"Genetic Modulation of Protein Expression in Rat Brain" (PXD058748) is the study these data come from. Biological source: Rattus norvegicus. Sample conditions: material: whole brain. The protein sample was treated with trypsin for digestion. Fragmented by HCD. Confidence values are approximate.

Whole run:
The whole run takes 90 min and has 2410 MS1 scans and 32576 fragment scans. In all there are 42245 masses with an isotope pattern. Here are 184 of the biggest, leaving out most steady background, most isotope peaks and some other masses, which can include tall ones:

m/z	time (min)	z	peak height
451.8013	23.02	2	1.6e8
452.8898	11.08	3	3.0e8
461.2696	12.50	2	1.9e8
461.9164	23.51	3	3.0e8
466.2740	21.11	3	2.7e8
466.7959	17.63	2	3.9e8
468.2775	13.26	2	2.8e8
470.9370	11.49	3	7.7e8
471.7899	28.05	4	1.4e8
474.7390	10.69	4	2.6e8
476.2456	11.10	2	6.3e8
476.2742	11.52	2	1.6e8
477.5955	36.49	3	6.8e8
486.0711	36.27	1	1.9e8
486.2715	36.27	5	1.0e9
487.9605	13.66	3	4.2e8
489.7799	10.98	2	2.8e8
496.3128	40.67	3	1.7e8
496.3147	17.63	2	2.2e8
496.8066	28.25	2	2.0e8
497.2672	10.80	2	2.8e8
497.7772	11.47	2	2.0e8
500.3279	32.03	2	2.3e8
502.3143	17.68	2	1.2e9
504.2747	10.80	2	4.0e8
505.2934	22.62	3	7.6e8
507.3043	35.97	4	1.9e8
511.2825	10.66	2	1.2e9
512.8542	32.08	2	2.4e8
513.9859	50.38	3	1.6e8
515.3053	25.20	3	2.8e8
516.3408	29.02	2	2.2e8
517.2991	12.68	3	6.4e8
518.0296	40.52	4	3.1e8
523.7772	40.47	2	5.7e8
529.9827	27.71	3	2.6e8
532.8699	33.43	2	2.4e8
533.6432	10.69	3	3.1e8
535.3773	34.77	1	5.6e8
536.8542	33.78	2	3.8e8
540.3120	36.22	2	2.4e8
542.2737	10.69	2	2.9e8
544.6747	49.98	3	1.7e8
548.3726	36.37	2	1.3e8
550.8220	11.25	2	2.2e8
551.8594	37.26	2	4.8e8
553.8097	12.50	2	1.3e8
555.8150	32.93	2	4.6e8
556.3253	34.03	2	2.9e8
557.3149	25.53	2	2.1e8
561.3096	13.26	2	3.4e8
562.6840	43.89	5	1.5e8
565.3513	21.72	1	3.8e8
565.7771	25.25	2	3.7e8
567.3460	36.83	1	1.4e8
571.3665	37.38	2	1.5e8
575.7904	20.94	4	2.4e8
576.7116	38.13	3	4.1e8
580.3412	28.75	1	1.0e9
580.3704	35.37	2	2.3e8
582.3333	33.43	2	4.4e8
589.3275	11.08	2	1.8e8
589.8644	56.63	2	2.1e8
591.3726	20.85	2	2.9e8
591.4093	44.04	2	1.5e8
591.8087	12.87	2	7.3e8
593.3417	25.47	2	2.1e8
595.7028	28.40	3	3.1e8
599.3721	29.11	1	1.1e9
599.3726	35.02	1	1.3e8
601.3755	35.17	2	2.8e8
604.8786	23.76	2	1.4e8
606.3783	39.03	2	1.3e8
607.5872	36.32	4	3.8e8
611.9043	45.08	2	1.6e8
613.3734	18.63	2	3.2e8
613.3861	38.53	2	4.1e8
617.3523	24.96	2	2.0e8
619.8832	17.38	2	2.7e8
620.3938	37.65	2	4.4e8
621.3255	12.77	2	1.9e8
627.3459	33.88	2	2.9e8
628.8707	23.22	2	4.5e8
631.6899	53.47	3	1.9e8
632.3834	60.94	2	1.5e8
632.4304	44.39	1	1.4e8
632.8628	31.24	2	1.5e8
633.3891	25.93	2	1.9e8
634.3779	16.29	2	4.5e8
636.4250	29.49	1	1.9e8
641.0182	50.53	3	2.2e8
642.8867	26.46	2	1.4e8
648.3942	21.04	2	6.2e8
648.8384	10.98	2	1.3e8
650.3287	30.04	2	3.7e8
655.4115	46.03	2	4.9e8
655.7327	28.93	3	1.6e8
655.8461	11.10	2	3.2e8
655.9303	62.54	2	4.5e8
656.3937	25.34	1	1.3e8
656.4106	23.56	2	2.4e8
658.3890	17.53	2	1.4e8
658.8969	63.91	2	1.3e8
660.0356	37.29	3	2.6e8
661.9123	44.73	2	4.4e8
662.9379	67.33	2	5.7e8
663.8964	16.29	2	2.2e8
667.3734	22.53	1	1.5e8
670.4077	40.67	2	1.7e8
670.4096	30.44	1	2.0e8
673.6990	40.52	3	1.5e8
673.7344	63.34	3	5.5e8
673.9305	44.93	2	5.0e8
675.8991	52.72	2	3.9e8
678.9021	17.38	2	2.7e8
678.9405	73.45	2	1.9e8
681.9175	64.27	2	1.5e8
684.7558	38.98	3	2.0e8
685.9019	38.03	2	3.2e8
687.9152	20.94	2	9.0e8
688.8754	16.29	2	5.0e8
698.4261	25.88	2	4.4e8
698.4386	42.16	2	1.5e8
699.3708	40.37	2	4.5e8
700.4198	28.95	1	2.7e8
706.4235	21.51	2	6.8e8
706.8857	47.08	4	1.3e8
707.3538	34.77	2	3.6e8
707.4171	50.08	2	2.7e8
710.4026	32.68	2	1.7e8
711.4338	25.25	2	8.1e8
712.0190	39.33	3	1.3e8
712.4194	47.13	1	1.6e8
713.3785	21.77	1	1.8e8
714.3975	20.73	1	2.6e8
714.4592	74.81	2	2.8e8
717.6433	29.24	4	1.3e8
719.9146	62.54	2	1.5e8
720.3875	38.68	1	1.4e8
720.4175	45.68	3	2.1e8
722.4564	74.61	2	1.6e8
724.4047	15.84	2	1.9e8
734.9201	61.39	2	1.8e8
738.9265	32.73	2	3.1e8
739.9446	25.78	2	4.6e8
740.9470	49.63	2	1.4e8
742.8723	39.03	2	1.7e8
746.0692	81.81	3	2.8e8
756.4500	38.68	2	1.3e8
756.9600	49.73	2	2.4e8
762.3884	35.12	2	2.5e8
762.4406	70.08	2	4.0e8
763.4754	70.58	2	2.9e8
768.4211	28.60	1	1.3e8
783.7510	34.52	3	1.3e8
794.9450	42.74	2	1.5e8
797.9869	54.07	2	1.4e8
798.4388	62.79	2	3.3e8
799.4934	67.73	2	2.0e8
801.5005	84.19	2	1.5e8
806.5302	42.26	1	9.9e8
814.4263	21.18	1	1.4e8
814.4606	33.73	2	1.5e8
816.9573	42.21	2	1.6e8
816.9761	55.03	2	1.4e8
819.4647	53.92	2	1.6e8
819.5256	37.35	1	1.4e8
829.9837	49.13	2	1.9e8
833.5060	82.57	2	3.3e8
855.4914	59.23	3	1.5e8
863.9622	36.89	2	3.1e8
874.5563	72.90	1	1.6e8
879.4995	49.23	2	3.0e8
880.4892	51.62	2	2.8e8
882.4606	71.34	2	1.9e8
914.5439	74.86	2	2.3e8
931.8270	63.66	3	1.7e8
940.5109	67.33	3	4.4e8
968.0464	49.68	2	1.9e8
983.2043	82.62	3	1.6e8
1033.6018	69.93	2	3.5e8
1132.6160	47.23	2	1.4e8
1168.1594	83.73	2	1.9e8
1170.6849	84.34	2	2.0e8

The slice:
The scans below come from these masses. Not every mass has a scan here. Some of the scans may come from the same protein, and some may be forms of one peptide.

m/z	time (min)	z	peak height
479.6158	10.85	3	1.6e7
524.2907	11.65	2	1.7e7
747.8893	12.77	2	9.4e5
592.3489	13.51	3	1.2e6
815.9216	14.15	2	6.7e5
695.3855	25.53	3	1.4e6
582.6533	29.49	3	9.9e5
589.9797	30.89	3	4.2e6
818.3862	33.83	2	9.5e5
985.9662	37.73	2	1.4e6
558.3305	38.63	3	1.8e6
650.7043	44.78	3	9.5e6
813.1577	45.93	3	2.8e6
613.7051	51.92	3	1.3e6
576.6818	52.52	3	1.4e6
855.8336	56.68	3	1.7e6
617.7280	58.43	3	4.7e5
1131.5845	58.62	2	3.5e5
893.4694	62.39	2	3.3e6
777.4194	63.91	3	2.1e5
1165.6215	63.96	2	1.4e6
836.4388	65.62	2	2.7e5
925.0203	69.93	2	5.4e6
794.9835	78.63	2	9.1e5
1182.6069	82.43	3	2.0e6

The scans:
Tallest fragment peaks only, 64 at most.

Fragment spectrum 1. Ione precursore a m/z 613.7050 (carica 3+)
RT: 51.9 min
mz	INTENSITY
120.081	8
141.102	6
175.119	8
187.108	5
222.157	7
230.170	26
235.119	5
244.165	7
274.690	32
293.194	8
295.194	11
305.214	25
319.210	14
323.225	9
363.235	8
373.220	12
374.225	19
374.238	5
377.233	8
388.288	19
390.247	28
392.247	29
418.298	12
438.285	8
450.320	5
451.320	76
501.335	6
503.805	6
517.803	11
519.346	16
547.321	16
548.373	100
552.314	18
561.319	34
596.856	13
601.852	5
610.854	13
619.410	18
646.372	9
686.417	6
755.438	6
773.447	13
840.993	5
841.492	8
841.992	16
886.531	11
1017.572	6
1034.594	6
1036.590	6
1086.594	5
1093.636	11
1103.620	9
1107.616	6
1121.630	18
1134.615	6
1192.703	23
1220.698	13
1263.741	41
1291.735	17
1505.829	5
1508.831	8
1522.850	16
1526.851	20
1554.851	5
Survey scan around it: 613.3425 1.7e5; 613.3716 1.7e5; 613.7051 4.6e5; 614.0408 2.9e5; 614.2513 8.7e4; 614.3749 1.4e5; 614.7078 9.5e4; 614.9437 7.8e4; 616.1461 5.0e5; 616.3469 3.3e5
Match: [+304.2071]-LRESLMSVAPK[+304.2071]
Confidence: 0.99
Peaks accounted for:
187.11 → internal SV
274.69 → y2++
305.21 → cleaved tag
418.30 → b1
451.32 → y1
517.80 → b6++
548.37 → y2
552.31 → b7-H2O++
561.32 → b7++
601.85 → b8-H2O++
610.85 → b8++
619.41 → y3
646.37 → b9++
686.42 → b3-NH3
773.45 → b4-NH3
886.53 → b5-NH3
1017.57 → b6-NH3
1034.59 → b6
1093.64 → a7
1103.62 → b7-H2O
1121.63 → b7
1192.70 → a8
1220.70 → b8
1263.74 → a9
1291.74 → b9

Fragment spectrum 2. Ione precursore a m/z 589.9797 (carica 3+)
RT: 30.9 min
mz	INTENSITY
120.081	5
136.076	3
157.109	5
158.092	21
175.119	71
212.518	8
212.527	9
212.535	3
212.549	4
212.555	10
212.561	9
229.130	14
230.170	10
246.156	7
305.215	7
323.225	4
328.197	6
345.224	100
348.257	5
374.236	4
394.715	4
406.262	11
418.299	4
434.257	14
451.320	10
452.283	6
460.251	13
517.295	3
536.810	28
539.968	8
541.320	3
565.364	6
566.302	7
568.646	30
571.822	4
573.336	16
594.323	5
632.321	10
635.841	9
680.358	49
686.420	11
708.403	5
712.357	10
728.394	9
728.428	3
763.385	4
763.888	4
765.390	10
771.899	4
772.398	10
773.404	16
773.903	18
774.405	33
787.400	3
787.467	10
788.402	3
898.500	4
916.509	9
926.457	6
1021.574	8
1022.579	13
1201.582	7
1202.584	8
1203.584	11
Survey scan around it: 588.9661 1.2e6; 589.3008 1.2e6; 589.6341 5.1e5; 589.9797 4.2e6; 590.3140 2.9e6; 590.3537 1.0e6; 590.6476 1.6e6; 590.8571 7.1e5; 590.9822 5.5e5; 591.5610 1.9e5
Match: [+304.2071]-EM[+15.9949]DRETLIDVAR
Confidence: 0.99
Peaks accounted for:
157.11 → y1-H2O
158.09 → y1-NH3
175.12 → y1
229.13 → y2-NH3
246.16 → y2
305.22 → cleaved tag
328.20 → y3-NH3
345.22 → y3
406.26 → a1
434.26 → b1
460.25 → y4
517.30 → b2-CH4SO
536.81 → y9++
568.65 → p-CH4SO+++
573.34 → y5
594.32 → y10++
632.32 → b3-CH4SO
686.42 → y6
712.36 → b9++
787.47 → y7
788.40 → b11-H2O++
898.50 → y8-H2O
916.51 → y8

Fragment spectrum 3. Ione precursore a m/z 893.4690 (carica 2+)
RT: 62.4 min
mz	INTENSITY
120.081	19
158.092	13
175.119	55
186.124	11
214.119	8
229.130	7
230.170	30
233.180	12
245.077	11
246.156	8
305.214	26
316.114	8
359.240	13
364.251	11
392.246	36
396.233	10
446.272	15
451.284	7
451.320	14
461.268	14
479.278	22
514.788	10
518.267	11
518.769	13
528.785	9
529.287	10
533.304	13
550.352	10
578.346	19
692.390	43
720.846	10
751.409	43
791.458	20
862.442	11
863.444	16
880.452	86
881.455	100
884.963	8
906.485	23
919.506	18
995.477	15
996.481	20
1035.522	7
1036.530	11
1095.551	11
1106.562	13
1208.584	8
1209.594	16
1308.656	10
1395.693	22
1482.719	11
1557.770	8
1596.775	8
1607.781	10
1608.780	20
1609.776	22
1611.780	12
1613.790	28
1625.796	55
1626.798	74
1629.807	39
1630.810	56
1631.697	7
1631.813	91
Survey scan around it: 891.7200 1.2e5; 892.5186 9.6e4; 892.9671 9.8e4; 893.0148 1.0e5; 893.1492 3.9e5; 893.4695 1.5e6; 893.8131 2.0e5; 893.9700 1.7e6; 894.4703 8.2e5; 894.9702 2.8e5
Match: [+304.2071]-SSVNVDEAFSSLAR
Confidence: 0.99
Peaks accounted for:
120.08 → imm. F
158.09 → y1-NH3
175.12 → y1
229.13 → y2-NH3
246.16 → y2
305.21 → cleaved tag
316.11 → internal DEA
359.24 → y3
364.25 → a1
392.25 → b1
446.27 → y4
451.28 → a2
461.27 → b2-H2O
479.28 → b2
533.30 → y5
550.35 → a3
578.35 → b3
692.39 → b4
751.41 → y7
791.46 → b5
862.44 → y8-H2O
880.45 → y8
884.96 → p-NH3++
906.49 → b6
995.48 → y9
1035.52 → b7
1106.56 → b8
1208.58 → y11

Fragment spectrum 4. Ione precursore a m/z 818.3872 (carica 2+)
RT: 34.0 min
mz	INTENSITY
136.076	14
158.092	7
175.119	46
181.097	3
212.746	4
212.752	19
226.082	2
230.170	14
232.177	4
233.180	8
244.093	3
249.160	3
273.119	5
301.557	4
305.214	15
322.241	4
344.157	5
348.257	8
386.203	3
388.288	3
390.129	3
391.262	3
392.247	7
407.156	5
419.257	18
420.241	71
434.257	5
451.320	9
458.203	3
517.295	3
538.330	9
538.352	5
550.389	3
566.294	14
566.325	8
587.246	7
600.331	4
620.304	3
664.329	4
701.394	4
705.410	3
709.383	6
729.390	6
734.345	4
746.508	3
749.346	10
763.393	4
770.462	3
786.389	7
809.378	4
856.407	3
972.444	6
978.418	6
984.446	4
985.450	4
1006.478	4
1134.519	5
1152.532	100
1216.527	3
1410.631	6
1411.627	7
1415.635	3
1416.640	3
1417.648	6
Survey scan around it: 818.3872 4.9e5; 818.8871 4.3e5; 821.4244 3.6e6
Match: [+304.2071]-DPM[+15.9949]YNEYLDR
Confidence: 0.99
Peaks accounted for:
136.08 → imm. Y
158.09 → y1-NH3
175.12 → y1
273.12 → y2-NH3
305.21 → cleaved tag
386.20 → y3-NH3
392.25 → a1
407.16 → internal YNE
420.24 → b1
517.30 → b2
566.29 → y4
600.33 → b3-CH4SO
664.33 → b3
763.39 → b4-CH4SO
786.39 → p-CH4SO++
809.38 → y6
972.44 → y7
1006.48 → b6-CH4SO
1152.53 → y9-CH4SO
1216.53 → y9

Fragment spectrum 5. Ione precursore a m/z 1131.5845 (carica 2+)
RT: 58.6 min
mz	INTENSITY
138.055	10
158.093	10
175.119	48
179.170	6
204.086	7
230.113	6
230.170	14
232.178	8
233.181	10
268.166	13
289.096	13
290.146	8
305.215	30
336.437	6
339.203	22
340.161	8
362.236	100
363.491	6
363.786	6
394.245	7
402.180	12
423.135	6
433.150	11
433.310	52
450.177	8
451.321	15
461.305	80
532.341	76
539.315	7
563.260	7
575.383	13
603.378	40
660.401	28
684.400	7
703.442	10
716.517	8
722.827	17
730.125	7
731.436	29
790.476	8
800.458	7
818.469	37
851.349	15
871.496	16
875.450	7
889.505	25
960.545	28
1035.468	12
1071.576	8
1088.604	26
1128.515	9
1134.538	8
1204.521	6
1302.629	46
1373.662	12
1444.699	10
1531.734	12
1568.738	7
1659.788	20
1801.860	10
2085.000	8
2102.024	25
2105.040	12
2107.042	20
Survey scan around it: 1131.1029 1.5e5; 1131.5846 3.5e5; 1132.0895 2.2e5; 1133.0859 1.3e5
Match: [+304.2071]-GVAAGASAAPAVAIC[+57.0215]QLC[+57.0215]DR
Confidence: 0.99
Peaks accounted for:
158.09 → y1-NH3
175.12 → y1
230.11 → internal ASA
268.17 → internal PAV
289.10 → internal C[+57.0215]Q
290.15 → y2
305.22 → cleaved tag
339.20 → internal APAV
362.24 → b1
402.18 → internal IC[+57.0215]Q
433.15 → y3-NH3
433.31 → a2
450.18 → y3
461.31 → b2
532.34 → b3
563.26 → y4
575.38 → a4
603.38 → b4
660.40 → b5
703.44 → a6
731.44 → b6
790.48 → a7
800.46 → b7-H2O
818.47 → b7
851.35 → y6
871.50 → b8-H2O
889.51 → b8
960.55 → b9
1035.47 → y8
1134.54 → y9
1302.63 → y11
1373.66 → y12
1444.70 → y13
1531.73 → y14
1659.79 → y16
1801.86 → y18

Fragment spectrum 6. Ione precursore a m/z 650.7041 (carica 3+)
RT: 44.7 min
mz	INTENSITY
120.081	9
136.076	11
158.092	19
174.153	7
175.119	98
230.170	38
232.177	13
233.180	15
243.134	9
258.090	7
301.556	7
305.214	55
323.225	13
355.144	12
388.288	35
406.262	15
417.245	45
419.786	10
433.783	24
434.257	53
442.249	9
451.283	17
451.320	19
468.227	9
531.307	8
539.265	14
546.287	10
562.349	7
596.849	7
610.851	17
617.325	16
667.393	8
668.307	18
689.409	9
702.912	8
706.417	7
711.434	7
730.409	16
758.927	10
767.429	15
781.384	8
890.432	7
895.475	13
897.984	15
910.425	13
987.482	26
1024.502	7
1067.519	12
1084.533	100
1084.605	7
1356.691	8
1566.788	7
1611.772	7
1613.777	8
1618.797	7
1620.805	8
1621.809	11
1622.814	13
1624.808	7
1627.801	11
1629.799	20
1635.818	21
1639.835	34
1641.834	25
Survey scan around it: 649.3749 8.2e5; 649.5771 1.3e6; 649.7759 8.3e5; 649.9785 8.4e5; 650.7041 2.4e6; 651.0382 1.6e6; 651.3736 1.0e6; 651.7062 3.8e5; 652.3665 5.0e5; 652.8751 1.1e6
Match: [+304.2071]-EK[+304.2071]PPC[+57.0215]LAELER
Confidence: 0.99
Peaks accounted for:
158.09 → y1-NH3
175.12 → y1
243.13 → internal EL
258.09 → internal PC[+57.0215]
305.21 → cleaved tag
355.14 → internal PPC[+57.0215]
406.26 → a1
417.25 → y3
433.78 → b2++
434.26 → b1
468.23 → internal PPC[+57.0215]L
539.27 → internal PPC[+57.0215]LA
546.29 → y4
610.85 → b5++
617.33 → y5
667.39 → b6++
668.31 → internal PPC[+57.0215]LAE
702.91 → b7++
730.41 → y6
758.93 → y10++
767.43 → b8++
890.43 → y7
1067.52 → y9-NH3

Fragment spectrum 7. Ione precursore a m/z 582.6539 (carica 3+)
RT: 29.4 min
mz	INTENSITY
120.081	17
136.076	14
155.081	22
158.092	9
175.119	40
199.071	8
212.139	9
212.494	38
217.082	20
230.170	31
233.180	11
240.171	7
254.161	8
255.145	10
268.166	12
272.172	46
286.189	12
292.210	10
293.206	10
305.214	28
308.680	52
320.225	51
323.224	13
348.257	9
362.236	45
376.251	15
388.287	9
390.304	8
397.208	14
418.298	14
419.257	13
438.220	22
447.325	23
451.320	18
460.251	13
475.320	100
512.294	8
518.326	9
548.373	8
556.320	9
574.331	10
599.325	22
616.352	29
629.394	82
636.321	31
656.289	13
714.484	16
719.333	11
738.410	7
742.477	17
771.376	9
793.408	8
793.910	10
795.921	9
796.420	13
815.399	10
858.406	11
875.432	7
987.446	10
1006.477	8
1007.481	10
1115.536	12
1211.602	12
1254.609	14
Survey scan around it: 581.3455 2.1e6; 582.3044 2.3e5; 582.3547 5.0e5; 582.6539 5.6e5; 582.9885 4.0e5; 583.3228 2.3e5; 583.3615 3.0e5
Match: [+304.2071]-GLPGLESGDSTRPR
Confidence: 0.99
Peaks accounted for:
155.08 → internal PG
158.09 → y1-NH3
175.12 → y1
199.07 → internal ES-H2O
217.08 → internal ES
254.16 → y2-H2O
255.15 → y2-NH3
268.17 → internal LPG
272.17 → y2
305.21 → cleaved tag
308.68 → y5++
362.24 → b1
397.21 → internal PGLE
438.22 → y8++
447.33 → a2
475.32 → b2
512.29 → y4-NH3
599.33 → y5-NH3
616.35 → y5
629.39 → b4
636.32 → y12++
714.48 → a5
742.48 → b5
771.38 → y7-NH3
858.41 → y8-NH3
875.43 → y8
987.45 → y9-NH3
1254.61 → y12-NH3

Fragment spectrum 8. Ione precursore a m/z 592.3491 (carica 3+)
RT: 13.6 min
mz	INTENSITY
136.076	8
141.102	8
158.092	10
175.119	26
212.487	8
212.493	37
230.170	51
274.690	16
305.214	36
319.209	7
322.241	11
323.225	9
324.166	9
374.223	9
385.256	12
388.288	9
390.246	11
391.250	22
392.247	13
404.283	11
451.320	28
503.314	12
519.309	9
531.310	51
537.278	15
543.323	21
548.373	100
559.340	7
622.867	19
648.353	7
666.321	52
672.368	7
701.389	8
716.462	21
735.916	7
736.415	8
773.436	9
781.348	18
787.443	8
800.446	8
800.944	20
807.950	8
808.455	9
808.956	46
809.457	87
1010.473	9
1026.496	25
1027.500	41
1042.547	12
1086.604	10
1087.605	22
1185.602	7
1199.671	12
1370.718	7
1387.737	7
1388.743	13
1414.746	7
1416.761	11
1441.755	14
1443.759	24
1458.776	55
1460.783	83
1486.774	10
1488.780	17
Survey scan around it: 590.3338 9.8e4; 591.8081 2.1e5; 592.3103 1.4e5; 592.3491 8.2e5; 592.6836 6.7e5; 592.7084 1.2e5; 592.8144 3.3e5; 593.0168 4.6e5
Match: [+304.2071]-PEPSRSTPAPK[+304.2071]
Confidence: 0.90
Peaks accounted for:
274.69 → y2++
305.21 → cleaved tag
451.32 → y1
503.31 → a2
531.31 → b2
548.37 → y2
622.87 → y9++
716.46 → y4
1042.55 → b7-NH3

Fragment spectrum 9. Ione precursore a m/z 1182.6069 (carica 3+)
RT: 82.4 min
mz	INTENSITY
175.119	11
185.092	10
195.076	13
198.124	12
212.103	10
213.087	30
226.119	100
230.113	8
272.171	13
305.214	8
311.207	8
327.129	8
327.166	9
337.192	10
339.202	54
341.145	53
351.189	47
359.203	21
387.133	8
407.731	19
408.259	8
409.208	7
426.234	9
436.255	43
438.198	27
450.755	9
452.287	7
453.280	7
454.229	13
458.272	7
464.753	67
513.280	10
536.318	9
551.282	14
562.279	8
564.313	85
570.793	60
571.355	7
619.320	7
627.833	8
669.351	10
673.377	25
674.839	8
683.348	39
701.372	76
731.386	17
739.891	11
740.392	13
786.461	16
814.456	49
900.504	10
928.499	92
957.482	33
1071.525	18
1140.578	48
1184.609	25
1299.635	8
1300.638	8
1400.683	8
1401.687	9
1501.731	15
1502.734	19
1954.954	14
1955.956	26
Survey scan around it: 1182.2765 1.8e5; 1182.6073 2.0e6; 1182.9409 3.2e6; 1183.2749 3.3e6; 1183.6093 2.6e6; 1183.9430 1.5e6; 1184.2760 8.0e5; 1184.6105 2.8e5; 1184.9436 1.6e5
Match: [+304.2071]-MQHLNPDPQLIPDQITTDINPEC[+57.0215]LVSPR
Confidence: 0.99
Peaks accounted for:
175.12 → y1
185.09 → internal SP
198.12 → internal PQ-CO
212.10 → internal NP
213.09 → internal PD
226.12 → internal PQ
272.17 → y2
305.21 → cleaved tag
327.13 → internal NPD
339.20 → internal PQL
341.15 → internal DPQ
351.19 → b3++
359.20 → y3
387.13 → internal PEC[+57.0215]
407.73 → b4++
408.26 → a1
436.26 → b1
438.20 → internal PDPQ
452.29 → internal PQLI
454.23 → internal DPQL
458.27 → y4
464.75 → b5++
513.28 → b6++
536.32 → a2
551.28 → internal PDPQL
562.28 → b7-NH3++
564.31 → b2
570.79 → b7++
571.36 → y5
619.32 → b8++
673.38 → a3
674.84 → b9-NH3++
683.35 → b9++
701.37 → b3
731.39 → y6
739.89 → b10++
740.39 → b10++ isotope
786.46 → a4
814.46 → b4
900.50 → a5
928.50 → b5
957.48 → y8
1071.53 → y9
1140.58 → b7
1184.61 → y10
1299.64 → y11
1300.64 → y11 isotope
1400.68 → y12
1401.69 → y12 isotope
1501.73 → y13
1502.73 → y13 isotope
1954.95 → y17
1955.96 → y17 isotope

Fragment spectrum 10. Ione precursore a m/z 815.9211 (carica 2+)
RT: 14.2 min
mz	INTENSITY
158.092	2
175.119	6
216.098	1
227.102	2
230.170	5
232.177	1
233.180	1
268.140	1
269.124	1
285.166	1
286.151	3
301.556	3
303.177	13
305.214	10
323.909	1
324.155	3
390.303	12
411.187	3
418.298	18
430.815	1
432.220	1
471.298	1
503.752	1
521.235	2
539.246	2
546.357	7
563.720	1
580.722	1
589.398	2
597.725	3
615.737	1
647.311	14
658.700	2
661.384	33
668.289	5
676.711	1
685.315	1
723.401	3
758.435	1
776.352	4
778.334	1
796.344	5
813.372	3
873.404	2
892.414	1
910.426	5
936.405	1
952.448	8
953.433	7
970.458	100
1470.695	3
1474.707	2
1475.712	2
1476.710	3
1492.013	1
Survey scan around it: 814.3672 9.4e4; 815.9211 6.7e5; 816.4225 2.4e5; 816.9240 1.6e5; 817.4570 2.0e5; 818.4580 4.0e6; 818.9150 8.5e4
Match: [+304.2071]-IQDPPESQEQR
Confidence: 0.99
Peaks accounted for:
158.09 → y1-NH3
175.12 → y1
216.10 → internal SQ
227.10 → internal PE
285.17 → y2-H2O
286.15 → y2-NH3
303.18 → y2
305.21 → cleaved tag
324.16 → y5++
390.30 → a1
411.19 → internal PPES
418.30 → b1
432.22 → y3
539.25 → internal PPESQ
546.36 → b2
647.31 → y5
661.38 → b3
668.29 → internal PPESQE
758.44 → b4
776.35 → y6
873.40 → y7
952.45 → y8-H2O
953.43 → y8-NH3
970.46 → y8

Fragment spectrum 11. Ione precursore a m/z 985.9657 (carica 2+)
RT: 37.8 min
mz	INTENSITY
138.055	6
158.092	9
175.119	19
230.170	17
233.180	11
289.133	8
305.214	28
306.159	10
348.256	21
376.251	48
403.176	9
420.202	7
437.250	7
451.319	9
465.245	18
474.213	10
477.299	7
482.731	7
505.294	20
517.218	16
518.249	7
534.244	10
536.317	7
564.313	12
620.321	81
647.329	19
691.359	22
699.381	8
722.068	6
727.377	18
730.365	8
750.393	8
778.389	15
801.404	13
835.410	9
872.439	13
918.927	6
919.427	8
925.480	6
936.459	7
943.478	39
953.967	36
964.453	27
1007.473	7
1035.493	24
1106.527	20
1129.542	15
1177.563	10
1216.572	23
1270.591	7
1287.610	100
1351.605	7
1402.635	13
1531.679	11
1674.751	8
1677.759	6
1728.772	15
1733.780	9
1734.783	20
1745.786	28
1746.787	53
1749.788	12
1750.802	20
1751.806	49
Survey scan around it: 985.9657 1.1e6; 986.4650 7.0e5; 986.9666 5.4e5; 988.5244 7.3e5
Match: [+304.2071]-AEDASGEAAAM[+15.9949]LNNMR
Confidence: 0.99
Peaks accounted for:
158.09 → y1-NH3
175.12 → y1
289.13 → y2-NH3
305.21 → cleaved tag
306.16 → y2
348.26 → a1
376.25 → b1
403.18 → y3-NH3
420.20 → y3
477.30 → a2
505.29 → b2
517.22 → y4-NH3
534.24 → y4
620.32 → b3
647.33 → y5
691.36 → b4
730.37 → y6-CH4SO
750.39 → a5
778.39 → b5
801.40 → y7-CH4SO
835.41 → b6
872.44 → y8-CH4SO
936.46 → a7
943.48 → y9-CH4SO
953.97 → p-CH4SO++
964.45 → b7
1007.47 → y9
1035.49 → b8
1106.53 → b9
1129.54 → y11-CH4SO
1177.56 → b10
1216.57 → y12-CH4SO
1287.61 → y13-CH4SO
1351.61 → y13
1402.64 → y14-CH4SO
1531.68 → y15-CH4SO

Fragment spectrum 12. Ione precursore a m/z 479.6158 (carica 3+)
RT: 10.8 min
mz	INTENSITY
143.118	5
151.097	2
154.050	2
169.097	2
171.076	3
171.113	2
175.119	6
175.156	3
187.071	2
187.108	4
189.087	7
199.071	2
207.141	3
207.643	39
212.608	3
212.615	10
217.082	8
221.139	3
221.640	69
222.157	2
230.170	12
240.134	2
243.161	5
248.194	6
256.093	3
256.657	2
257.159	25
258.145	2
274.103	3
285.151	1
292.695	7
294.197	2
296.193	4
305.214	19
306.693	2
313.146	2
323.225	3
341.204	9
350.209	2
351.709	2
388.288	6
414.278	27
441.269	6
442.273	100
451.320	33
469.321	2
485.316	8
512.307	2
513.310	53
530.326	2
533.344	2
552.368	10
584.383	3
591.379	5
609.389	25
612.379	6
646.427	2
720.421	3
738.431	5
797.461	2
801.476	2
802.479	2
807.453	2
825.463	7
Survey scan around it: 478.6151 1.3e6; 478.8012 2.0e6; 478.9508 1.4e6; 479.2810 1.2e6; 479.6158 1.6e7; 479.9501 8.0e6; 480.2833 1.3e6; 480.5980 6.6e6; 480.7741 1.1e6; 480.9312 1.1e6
Match: [+304.2071]-HAVSEGTK[+304.2071]
Confidence: 0.99
Peaks accounted for:
143.12 → internal AV-CO
169.10 → internal VS-H2O
171.11 → internal AV
187.07 → internal EG
187.11 → internal VS
189.09 → internal SE-CO
199.07 → internal SE-H2O
217.08 → internal SE
221.64 → b1++
240.13 → internal AVS-H2O
256.09 → internal SEG-H2O
257.16 → b2++
258.15 → internal AVS
274.10 → internal SEG
296.19 → y3-H2O++
305.21 → cleaved tag
306.69 → b3++
341.20 → b4-H2O++
350.21 → b4++
414.28 → a1
442.27 → b1
451.32 → y1
485.32 → a2
513.31 → b2
552.37 → y2
584.38 → a3
591.38 → y3-H2O
609.39 → y3
612.38 → b3
720.42 → y4-H2O
738.43 → y4
807.45 → y5-H2O
825.46 → y5

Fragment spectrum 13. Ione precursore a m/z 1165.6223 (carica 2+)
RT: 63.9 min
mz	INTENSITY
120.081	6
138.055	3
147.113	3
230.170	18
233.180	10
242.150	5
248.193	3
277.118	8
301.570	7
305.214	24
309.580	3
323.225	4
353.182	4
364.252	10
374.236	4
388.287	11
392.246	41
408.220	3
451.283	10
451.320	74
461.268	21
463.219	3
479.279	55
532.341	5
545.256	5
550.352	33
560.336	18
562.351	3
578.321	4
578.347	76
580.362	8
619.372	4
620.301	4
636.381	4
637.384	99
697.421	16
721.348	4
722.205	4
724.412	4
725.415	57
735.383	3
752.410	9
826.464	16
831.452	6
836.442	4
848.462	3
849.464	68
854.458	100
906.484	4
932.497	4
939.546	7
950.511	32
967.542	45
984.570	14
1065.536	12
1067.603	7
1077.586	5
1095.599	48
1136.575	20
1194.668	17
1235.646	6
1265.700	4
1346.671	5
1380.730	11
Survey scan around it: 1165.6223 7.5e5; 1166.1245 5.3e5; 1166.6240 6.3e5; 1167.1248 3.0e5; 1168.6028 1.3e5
Match: [+304.2071]-SSVFELQVADTPDGEK[+304.2071]
Confidence: 0.99
Peaks accounted for:
120.08 → imm. F
242.15 → internal LQ
277.12 → internal FE
305.21 → cleaved tag
364.25 → a1
392.25 → b1
451.28 → a2
451.32 → y1
461.27 → b2-H2O
463.22 → internal SVFE
479.28 → b2
550.35 → a3
560.34 → b3-H2O
562.35 → y2-H2O
578.35 → b3
580.36 → y2
619.37 → y3-H2O
637.38 → y3
697.42 → a4
725.42 → b4
735.38 → y4-NH3
752.41 → y4
826.46 → a5
831.45 → y5-H2O
836.44 → b5-H2O
849.46 → y5
854.46 → b5
932.50 → y6-H2O
939.55 → a6
950.51 → y6
967.54 → b6
1065.54 → y7
1067.60 → a7
1077.59 → b7-H2O
1095.60 → b7
1136.58 → y8
1194.67 → b8
1235.65 → y9
1265.70 → b9
1346.67 → y10-NH3
1380.73 → b10

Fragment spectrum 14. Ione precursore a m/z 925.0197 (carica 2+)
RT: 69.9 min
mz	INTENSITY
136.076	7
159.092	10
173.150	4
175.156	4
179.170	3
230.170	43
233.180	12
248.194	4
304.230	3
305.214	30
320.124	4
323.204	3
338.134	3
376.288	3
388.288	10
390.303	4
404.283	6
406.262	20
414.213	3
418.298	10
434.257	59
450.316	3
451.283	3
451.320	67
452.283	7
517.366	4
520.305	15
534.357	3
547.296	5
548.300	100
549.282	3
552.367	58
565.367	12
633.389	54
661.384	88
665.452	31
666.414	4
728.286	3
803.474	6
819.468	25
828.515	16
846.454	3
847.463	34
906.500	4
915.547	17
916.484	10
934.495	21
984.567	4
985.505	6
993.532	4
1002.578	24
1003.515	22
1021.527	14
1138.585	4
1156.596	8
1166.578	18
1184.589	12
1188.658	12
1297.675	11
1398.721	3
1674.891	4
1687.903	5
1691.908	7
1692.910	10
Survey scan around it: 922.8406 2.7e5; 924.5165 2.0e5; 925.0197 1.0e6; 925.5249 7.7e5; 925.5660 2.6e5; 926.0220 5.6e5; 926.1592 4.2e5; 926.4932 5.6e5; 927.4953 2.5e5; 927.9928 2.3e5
Match: [+304.2071]-ENLWSSYLTK[+304.2071]
Confidence: 0.99
Peaks accounted for:
136.08 → imm. Y
159.09 → imm. W
305.21 → cleaved tag
320.12 → internal SSY-H2O
338.13 → internal SSY
406.26 → a1
414.21 → internal NLW
434.26 → b1
451.32 → y1
520.31 → a2
534.36 → y2-H2O
548.30 → b2
552.37 → y2
633.39 → a3
661.38 → b3
665.45 → y3
819.47 → a4
828.52 → y4
847.46 → b4
906.50 → a5
915.55 → y5
916.48 → b5-H2O
934.50 → b5
984.57 → y6-H2O
993.53 → a6
1002.58 → y6
1003.52 → b6-H2O
1021.53 → b6
1156.60 → a7
1166.58 → b7-H2O
1184.59 → b7
1188.66 → y7
1297.68 → b8
1398.72 → b9

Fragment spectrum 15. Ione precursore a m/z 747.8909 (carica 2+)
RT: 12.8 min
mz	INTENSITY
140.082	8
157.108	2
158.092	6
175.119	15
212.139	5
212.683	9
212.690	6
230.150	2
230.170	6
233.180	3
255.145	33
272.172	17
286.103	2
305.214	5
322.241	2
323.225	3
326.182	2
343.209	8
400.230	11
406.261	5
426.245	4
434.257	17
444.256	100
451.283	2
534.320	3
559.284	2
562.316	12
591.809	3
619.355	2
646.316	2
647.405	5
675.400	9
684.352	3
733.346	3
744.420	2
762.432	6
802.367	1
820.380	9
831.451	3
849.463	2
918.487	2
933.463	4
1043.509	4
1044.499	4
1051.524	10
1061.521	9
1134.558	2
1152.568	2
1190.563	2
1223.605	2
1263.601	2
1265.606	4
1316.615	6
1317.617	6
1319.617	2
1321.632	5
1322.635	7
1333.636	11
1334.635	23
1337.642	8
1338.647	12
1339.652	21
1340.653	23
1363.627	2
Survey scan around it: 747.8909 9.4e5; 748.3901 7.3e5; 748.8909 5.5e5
Match: [+304.2071]-EQLSSSDTAPR
Confidence: 0.99
Peaks accounted for:
157.11 → y1-H2O
158.09 → y1-NH3
175.12 → y1
255.15 → y2-NH3
272.17 → y2
305.21 → cleaved tag
326.18 → y3-NH3
343.21 → y3
406.26 → a1
426.25 → y4-H2O
434.26 → b1
444.26 → y4
534.32 → a2
559.28 → y5
562.32 → b2
646.32 → y6
647.41 → a3
675.40 → b3
733.35 → y7
744.42 → b4-H2O
762.43 → b4
802.37 → y8-H2O
820.38 → y8
831.45 → b5-H2O
849.46 → b5
918.49 → b6-H2O
933.46 → y9
1043.51 → y10-H2O
1044.50 → y10-NH3
1051.52 → b7
1061.52 → y10
1134.56 → b8-H2O
1152.57 → b8
1223.61 → b9

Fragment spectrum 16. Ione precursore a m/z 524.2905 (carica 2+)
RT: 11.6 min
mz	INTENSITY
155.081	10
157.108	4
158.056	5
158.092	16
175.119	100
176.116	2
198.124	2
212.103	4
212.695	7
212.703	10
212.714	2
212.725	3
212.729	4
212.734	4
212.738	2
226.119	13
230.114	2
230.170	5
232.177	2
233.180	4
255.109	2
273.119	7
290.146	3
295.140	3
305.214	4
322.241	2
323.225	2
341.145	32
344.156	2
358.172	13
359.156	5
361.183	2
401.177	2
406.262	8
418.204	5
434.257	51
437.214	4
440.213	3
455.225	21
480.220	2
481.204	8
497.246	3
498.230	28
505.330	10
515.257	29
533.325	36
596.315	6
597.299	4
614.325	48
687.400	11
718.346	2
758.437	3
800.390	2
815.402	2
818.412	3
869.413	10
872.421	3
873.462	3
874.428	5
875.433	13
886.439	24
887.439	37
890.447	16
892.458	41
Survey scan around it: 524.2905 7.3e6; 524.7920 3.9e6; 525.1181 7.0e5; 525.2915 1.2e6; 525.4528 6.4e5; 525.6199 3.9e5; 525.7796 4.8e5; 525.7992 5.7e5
Match: [+304.2071]-EVPGADR
Confidence: 0.99
Peaks accounted for:
155.08 → internal PG
157.11 → y1-H2O
158.09 → y1-NH3
175.12 → y1
226.12 → internal PGA
273.12 → y2-NH3
290.15 → y2
305.21 → cleaved tag
341.15 → internal PGAD
344.16 → y3-NH3
361.18 → y3
401.18 → y4-NH3
406.26 → a1
418.20 → y4
434.26 → b1
497.25 → y5-H2O
498.23 → y5-NH3
505.33 → a2
515.26 → y5
533.33 → b2
596.32 → y6-H2O
597.30 → y6-NH3
614.33 → y6
687.40 → b4
758.44 → b5
873.46 → b6

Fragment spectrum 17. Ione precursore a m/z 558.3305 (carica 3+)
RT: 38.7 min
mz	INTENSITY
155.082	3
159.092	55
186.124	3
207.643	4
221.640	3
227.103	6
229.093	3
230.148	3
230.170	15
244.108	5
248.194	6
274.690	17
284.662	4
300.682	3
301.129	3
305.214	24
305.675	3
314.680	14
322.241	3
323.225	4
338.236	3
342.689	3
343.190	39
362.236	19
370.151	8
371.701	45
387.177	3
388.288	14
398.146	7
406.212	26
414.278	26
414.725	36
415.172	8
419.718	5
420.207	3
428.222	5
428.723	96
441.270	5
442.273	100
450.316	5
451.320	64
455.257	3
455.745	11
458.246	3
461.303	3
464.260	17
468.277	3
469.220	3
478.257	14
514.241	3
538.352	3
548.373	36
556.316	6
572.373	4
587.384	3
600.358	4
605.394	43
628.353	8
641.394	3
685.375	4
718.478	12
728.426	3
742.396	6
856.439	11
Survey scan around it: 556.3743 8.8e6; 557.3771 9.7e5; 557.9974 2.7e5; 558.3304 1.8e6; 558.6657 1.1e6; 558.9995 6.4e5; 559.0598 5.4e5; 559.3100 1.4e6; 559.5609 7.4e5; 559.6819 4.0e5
Match: [+304.2071]-HWGGNVLGPK[+304.2071]
Confidence: 0.99
Peaks accounted for:
155.08 → internal GP
159.09 → imm. W
221.64 → b1++
229.09 → internal GGN
244.11 → internal WG
274.69 → y2++
301.13 → internal WGG
305.21 → cleaved tag
305.68 → b2-H2O++
314.68 → b2++
343.19 → b3++
371.70 → b4++
414.28 → a1
415.17 → internal WGGN
419.72 → b5-H2O++
420.21 → b5-NH3++
428.72 → b5++
442.27 → b1
451.32 → y1
478.26 → b6++
548.37 → y2
587.38 → y3-H2O
600.36 → a2
605.39 → y3
628.35 → b2
685.38 → b3
718.48 → y4
742.40 → b4
856.44 → b5

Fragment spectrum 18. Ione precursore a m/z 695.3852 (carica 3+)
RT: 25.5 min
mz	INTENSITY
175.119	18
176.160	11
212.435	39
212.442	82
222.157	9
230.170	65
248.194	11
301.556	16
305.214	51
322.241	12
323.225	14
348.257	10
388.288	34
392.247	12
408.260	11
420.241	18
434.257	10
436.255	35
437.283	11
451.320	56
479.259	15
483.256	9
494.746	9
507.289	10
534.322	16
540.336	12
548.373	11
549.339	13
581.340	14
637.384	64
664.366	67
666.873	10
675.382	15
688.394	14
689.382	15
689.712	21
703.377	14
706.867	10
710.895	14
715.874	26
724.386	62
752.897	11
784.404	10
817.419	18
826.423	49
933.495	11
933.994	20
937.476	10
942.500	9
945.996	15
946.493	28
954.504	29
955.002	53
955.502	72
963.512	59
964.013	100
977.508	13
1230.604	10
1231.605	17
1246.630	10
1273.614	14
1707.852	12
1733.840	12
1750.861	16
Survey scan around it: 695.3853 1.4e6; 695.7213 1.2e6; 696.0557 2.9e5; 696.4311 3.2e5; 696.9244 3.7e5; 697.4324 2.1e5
Match: [+304.2071]-MIDRNLREDGEK[+304.2071]
Confidence: 0.99
Peaks accounted for:
305.21 → cleaved tag
408.26 → a1
436.26 → b1
451.32 → y1
540.34 → internal RNLR
549.34 → b2
637.38 → y3
664.37 → b3
666.87 → b8++
689.38 → p-H2O+++
689.71 → p-NH3+++
710.90 → y9++
715.87 → b9-NH3++
724.39 → b9++
752.90 → b10++
817.42 → b11++

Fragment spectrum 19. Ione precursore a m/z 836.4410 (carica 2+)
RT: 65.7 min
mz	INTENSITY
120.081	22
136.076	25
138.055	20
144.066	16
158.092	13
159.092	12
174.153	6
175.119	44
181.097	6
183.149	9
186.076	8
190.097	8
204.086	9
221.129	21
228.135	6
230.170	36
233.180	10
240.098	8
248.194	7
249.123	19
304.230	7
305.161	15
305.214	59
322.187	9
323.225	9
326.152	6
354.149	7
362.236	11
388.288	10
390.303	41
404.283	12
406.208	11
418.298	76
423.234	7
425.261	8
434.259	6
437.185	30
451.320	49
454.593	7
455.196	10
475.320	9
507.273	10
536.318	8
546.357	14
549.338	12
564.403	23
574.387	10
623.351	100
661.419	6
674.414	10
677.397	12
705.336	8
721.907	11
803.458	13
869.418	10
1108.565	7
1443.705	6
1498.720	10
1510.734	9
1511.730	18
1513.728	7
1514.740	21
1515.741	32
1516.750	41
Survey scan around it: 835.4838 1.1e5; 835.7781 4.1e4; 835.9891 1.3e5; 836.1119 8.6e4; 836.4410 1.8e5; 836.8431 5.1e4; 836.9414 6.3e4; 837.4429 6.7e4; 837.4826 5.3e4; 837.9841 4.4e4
Match: [+304.2071]-LQQEMDSLTFR
Confidence: 0.99
Peaks accounted for:
120.08 → imm. F
158.09 → y1-NH3
175.12 → y1
305.16 → y2-NH3
305.21 → cleaved tag
322.19 → y2
390.30 → a1
406.21 → y3-NH3
418.30 → b1
423.23 → y3
536.32 → y4
546.36 → b2
623.35 → y5
674.41 → b3
803.46 → b4
869.42 → y7

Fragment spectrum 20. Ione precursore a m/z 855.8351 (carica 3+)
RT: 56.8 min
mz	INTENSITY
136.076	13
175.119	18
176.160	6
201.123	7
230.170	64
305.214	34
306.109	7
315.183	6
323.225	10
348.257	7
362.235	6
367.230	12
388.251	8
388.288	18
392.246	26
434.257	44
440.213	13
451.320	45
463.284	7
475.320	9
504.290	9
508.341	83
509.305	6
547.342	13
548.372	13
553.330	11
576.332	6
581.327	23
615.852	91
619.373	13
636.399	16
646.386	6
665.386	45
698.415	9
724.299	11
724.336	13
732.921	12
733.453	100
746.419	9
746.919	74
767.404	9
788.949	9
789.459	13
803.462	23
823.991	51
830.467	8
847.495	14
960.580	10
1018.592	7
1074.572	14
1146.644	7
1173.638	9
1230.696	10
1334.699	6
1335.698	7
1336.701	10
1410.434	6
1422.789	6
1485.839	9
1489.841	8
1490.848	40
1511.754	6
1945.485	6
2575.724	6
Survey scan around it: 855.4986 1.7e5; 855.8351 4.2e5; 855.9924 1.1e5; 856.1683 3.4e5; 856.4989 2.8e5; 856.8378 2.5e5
Match: [+304.2071]-SAGK[+304.2071]YDVYLINPQGK[+304.2071]
Confidence: 0.99
Peaks accounted for:
136.08 → imm. Y
305.21 → cleaved tag
367.23 → y4++
392.25 → b1
451.32 → y1
463.28 → b2
508.34 → y2
615.85 → b6++
619.37 → y3-NH3
636.40 → y3
665.39 → b7++
733.45 → y4
746.92 → b8++
803.46 → b9++
830.47 → y5-NH3
847.50 → y5
960.58 → y6
1230.70 → b6

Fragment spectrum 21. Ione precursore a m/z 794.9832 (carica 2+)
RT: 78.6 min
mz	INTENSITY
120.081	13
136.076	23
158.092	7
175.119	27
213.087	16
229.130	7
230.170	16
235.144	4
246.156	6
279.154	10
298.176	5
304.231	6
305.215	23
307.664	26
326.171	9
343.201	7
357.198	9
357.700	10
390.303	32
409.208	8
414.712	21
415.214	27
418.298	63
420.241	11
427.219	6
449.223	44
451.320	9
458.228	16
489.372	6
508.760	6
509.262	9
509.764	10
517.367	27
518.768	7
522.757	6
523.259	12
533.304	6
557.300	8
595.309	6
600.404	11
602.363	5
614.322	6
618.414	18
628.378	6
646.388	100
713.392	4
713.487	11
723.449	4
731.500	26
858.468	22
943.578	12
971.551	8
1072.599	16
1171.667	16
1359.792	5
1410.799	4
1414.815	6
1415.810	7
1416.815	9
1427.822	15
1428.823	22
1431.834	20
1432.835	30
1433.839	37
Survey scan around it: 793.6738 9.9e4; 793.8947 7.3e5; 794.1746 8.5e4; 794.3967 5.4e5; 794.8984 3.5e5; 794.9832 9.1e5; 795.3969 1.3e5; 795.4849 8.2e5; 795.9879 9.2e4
Match: [+304.2071]-LVTLPDITSVAR
Confidence: 0.99
Peaks accounted for:
158.09 → y1-NH3
175.12 → y1
213.09 → internal PD
229.13 → y2-NH3
246.16 → y2
305.22 → cleaved tag
326.17 → internal LPD
390.30 → a1
418.30 → b1
427.22 → internal TLPD
489.37 → a2
517.37 → b2
533.30 → y5
600.40 → b3-H2O
618.41 → b3
628.38 → y6-H2O
646.39 → y6
713.49 → b4-H2O
731.50 → b4
858.47 → y8
943.58 → b6
971.55 → y9
1072.60 → y10
1171.67 → y11

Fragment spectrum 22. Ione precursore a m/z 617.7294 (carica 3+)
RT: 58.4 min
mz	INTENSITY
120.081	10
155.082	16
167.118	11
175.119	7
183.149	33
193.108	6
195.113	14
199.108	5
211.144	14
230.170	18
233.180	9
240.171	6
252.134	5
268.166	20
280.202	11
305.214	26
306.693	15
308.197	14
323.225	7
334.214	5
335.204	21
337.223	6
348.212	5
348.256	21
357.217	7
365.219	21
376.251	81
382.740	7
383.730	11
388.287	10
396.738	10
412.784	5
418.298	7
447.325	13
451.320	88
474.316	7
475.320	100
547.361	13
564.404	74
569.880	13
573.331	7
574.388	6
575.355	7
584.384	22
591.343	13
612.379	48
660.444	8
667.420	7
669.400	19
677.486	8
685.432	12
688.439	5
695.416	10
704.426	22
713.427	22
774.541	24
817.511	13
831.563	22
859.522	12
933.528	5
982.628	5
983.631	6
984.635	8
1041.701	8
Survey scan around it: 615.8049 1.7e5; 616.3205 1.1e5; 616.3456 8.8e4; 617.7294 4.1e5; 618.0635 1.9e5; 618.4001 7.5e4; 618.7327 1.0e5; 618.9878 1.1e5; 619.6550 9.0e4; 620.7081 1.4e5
Match: [+304.2071]-AVHTPPLGPILK[+304.2071]
Confidence: 0.99
Peaks accounted for:
155.08 → internal GP
167.12 → internal PP-CO
183.15 → internal PL-CO
195.11 → internal PP
199.11 → internal TP
211.14 → internal PL
268.17 → internal PLG
305.21 → cleaved tag
306.69 → b3++
308.20 → internal PPL
348.21 → b4-H2O++
348.26 → a1
357.22 → b4++
365.22 → internal PPLG
376.25 → b1
396.74 → b5-H2O++
447.33 → a2
451.32 → y1
475.32 → b2
564.40 → y2
569.88 → y8++
575.36 → internal PPLGPI
584.38 → a3
612.38 → b3
677.49 → y3
685.43 → a4
695.42 → b4-H2O
713.43 → b4
774.54 → y4
831.56 → y5
1041.70 → y7

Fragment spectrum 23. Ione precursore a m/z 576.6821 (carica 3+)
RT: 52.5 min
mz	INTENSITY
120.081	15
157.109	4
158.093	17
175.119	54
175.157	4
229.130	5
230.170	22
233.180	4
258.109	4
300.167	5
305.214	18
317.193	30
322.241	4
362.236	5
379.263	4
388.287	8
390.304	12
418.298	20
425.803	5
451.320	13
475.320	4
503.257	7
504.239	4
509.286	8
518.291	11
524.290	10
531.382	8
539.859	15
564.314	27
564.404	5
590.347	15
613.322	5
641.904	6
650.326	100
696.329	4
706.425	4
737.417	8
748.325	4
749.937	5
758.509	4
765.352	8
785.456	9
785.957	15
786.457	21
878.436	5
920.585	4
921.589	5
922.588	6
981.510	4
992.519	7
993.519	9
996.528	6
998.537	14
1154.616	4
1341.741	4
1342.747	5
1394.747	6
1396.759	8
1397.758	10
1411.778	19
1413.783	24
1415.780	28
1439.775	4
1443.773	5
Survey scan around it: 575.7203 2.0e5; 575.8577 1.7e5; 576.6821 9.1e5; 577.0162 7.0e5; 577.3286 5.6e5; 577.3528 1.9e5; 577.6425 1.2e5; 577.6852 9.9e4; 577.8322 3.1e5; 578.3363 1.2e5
Match: [+304.2071]-LK[+304.2071]IDFGEAAR
Confidence: 0.99
Peaks accounted for:
120.08 → imm. F
157.11 → y1-H2O
158.09 → y1-NH3
175.12 → y1
229.13 → y2-NH3
258.11 → internal GEA
300.17 → y3-NH3
305.21 → cleaved tag
317.19 → y3
390.30 → a1
418.30 → b1
425.80 → b2++
503.26 → y5
539.86 → b4++
641.90 → b6++
650.33 → y6
706.43 → b7++
748.33 → y7-NH3
765.35 → y7
878.44 → y8

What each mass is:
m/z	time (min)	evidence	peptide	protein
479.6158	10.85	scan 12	[+304.2071]-HAVSEGTK[+304.2071]	Hist3h2ba (or a close relative)
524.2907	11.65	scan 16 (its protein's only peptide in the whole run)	[+304.2071]-EVPGADR	Arvcf (rests on one peptide)
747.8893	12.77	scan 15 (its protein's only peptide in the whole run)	[+304.2071]-EQLSSSDTAPR	Bmal1 (rests on one peptide)
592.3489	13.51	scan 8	[+304.2071]-PEPSRSTPAPK[+304.2071]	Hist3h2ba
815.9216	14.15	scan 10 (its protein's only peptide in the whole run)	[+304.2071]-IQDPPESQEQR	Gem-associated protein 7 (A6J8P8) (rests on one peptide)
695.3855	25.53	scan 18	[+304.2071]-MIDRNLREDGEK[+304.2071]	Gnai3 (or a close relative)
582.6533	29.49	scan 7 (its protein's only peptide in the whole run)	[+304.2071]-GLPGLESGDSTRPR	Rnf112 (rests on one peptide)
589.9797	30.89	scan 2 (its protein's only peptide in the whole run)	[+304.2071]-EM[+15.9949]DRETLIDVAR	Cct6a (rests on one peptide)
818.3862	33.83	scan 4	[+304.2071]-DPM[+15.9949]YNEYLDR	Get4
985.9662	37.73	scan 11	[+304.2071]-AEDASGEAAAM[+15.9949]LNNMR	Slc12a5
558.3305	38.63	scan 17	[+304.2071]-HWGGNVLGPK[+304.2071]	Rpl7a
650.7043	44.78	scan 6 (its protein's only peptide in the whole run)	[+304.2071]-EK[+304.2071]PPC[+57.0215]LAELER	Spock2 (rests on one peptide)
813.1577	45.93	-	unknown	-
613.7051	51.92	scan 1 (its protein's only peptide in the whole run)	[+304.2071]-LRESLMSVAPK[+304.2071]	Abat (rests on one peptide)
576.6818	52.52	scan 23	[+304.2071]-LK[+304.2071]IDFGEAAR	Gnai3
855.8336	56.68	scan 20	[+304.2071]-SAGK[+304.2071]YDVYLINPQGK[+304.2071]	Mecp2
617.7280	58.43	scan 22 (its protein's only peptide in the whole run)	[+304.2071]-AVHTPPLGPILK[+304.2071]	Slc29a3 (rests on one peptide)
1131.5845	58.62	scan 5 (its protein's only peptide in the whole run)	[+304.2071]-GVAAGASAAPAVAIC[+57.0215]QLC[+57.0215]DR	Trim67 (rests on one peptide)
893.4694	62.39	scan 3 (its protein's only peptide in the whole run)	[+304.2071]-SSVNVDEAFSSLAR	Rab13 (rests on one peptide)
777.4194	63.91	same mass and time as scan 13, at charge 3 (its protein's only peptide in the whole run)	[+304.2071]-SSVFELQVADTPDGEK[+304.2071]	Pcdh7 (rests on one peptide)
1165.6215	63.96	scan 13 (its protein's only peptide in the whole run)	[+304.2071]-SSVFELQVADTPDGEK[+304.2071]	Pcdh7 (rests on one peptide)
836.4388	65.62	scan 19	[+304.2071]-LQQEMDSLTFR	Ppp1r21
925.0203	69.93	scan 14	[+304.2071]-ENLWSSYLTK[+304.2071]	Slc12a5
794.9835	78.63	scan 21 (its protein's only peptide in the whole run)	[+304.2071]-LVTLPDITSVAR	Sdsl (rests on one peptide)
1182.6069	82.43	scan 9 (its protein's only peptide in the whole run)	[+304.2071]-MQHLNPDPQLIPDQITTDINPEC[+57.0215]LVSPR	Fermt2 (rests on one peptide)

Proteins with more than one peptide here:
- Scans 8 and 12: 2 peptides of Histone H2B (Hist3h2ba, A6HEW3). These scans cover residues 2-12 and 110-117 of its 126 residues. 1 of the peptides could also come from a close relative.
- Scans 11 and 14: 2 peptides of Solute carrier family 12 member 5 (Slc12a5, Q63633). These scans cover residues 239-254 and 379-388 of its 1139 residues.
- Scans 18 and 23: 2 peptides of Guanine nucleotide-binding protein G(i) subunit alpha-3 (Gnai3, P08753). These scans cover residues 18-29 and 91-100 of its 354 residues. 1 of the peptides could also come from a close relative.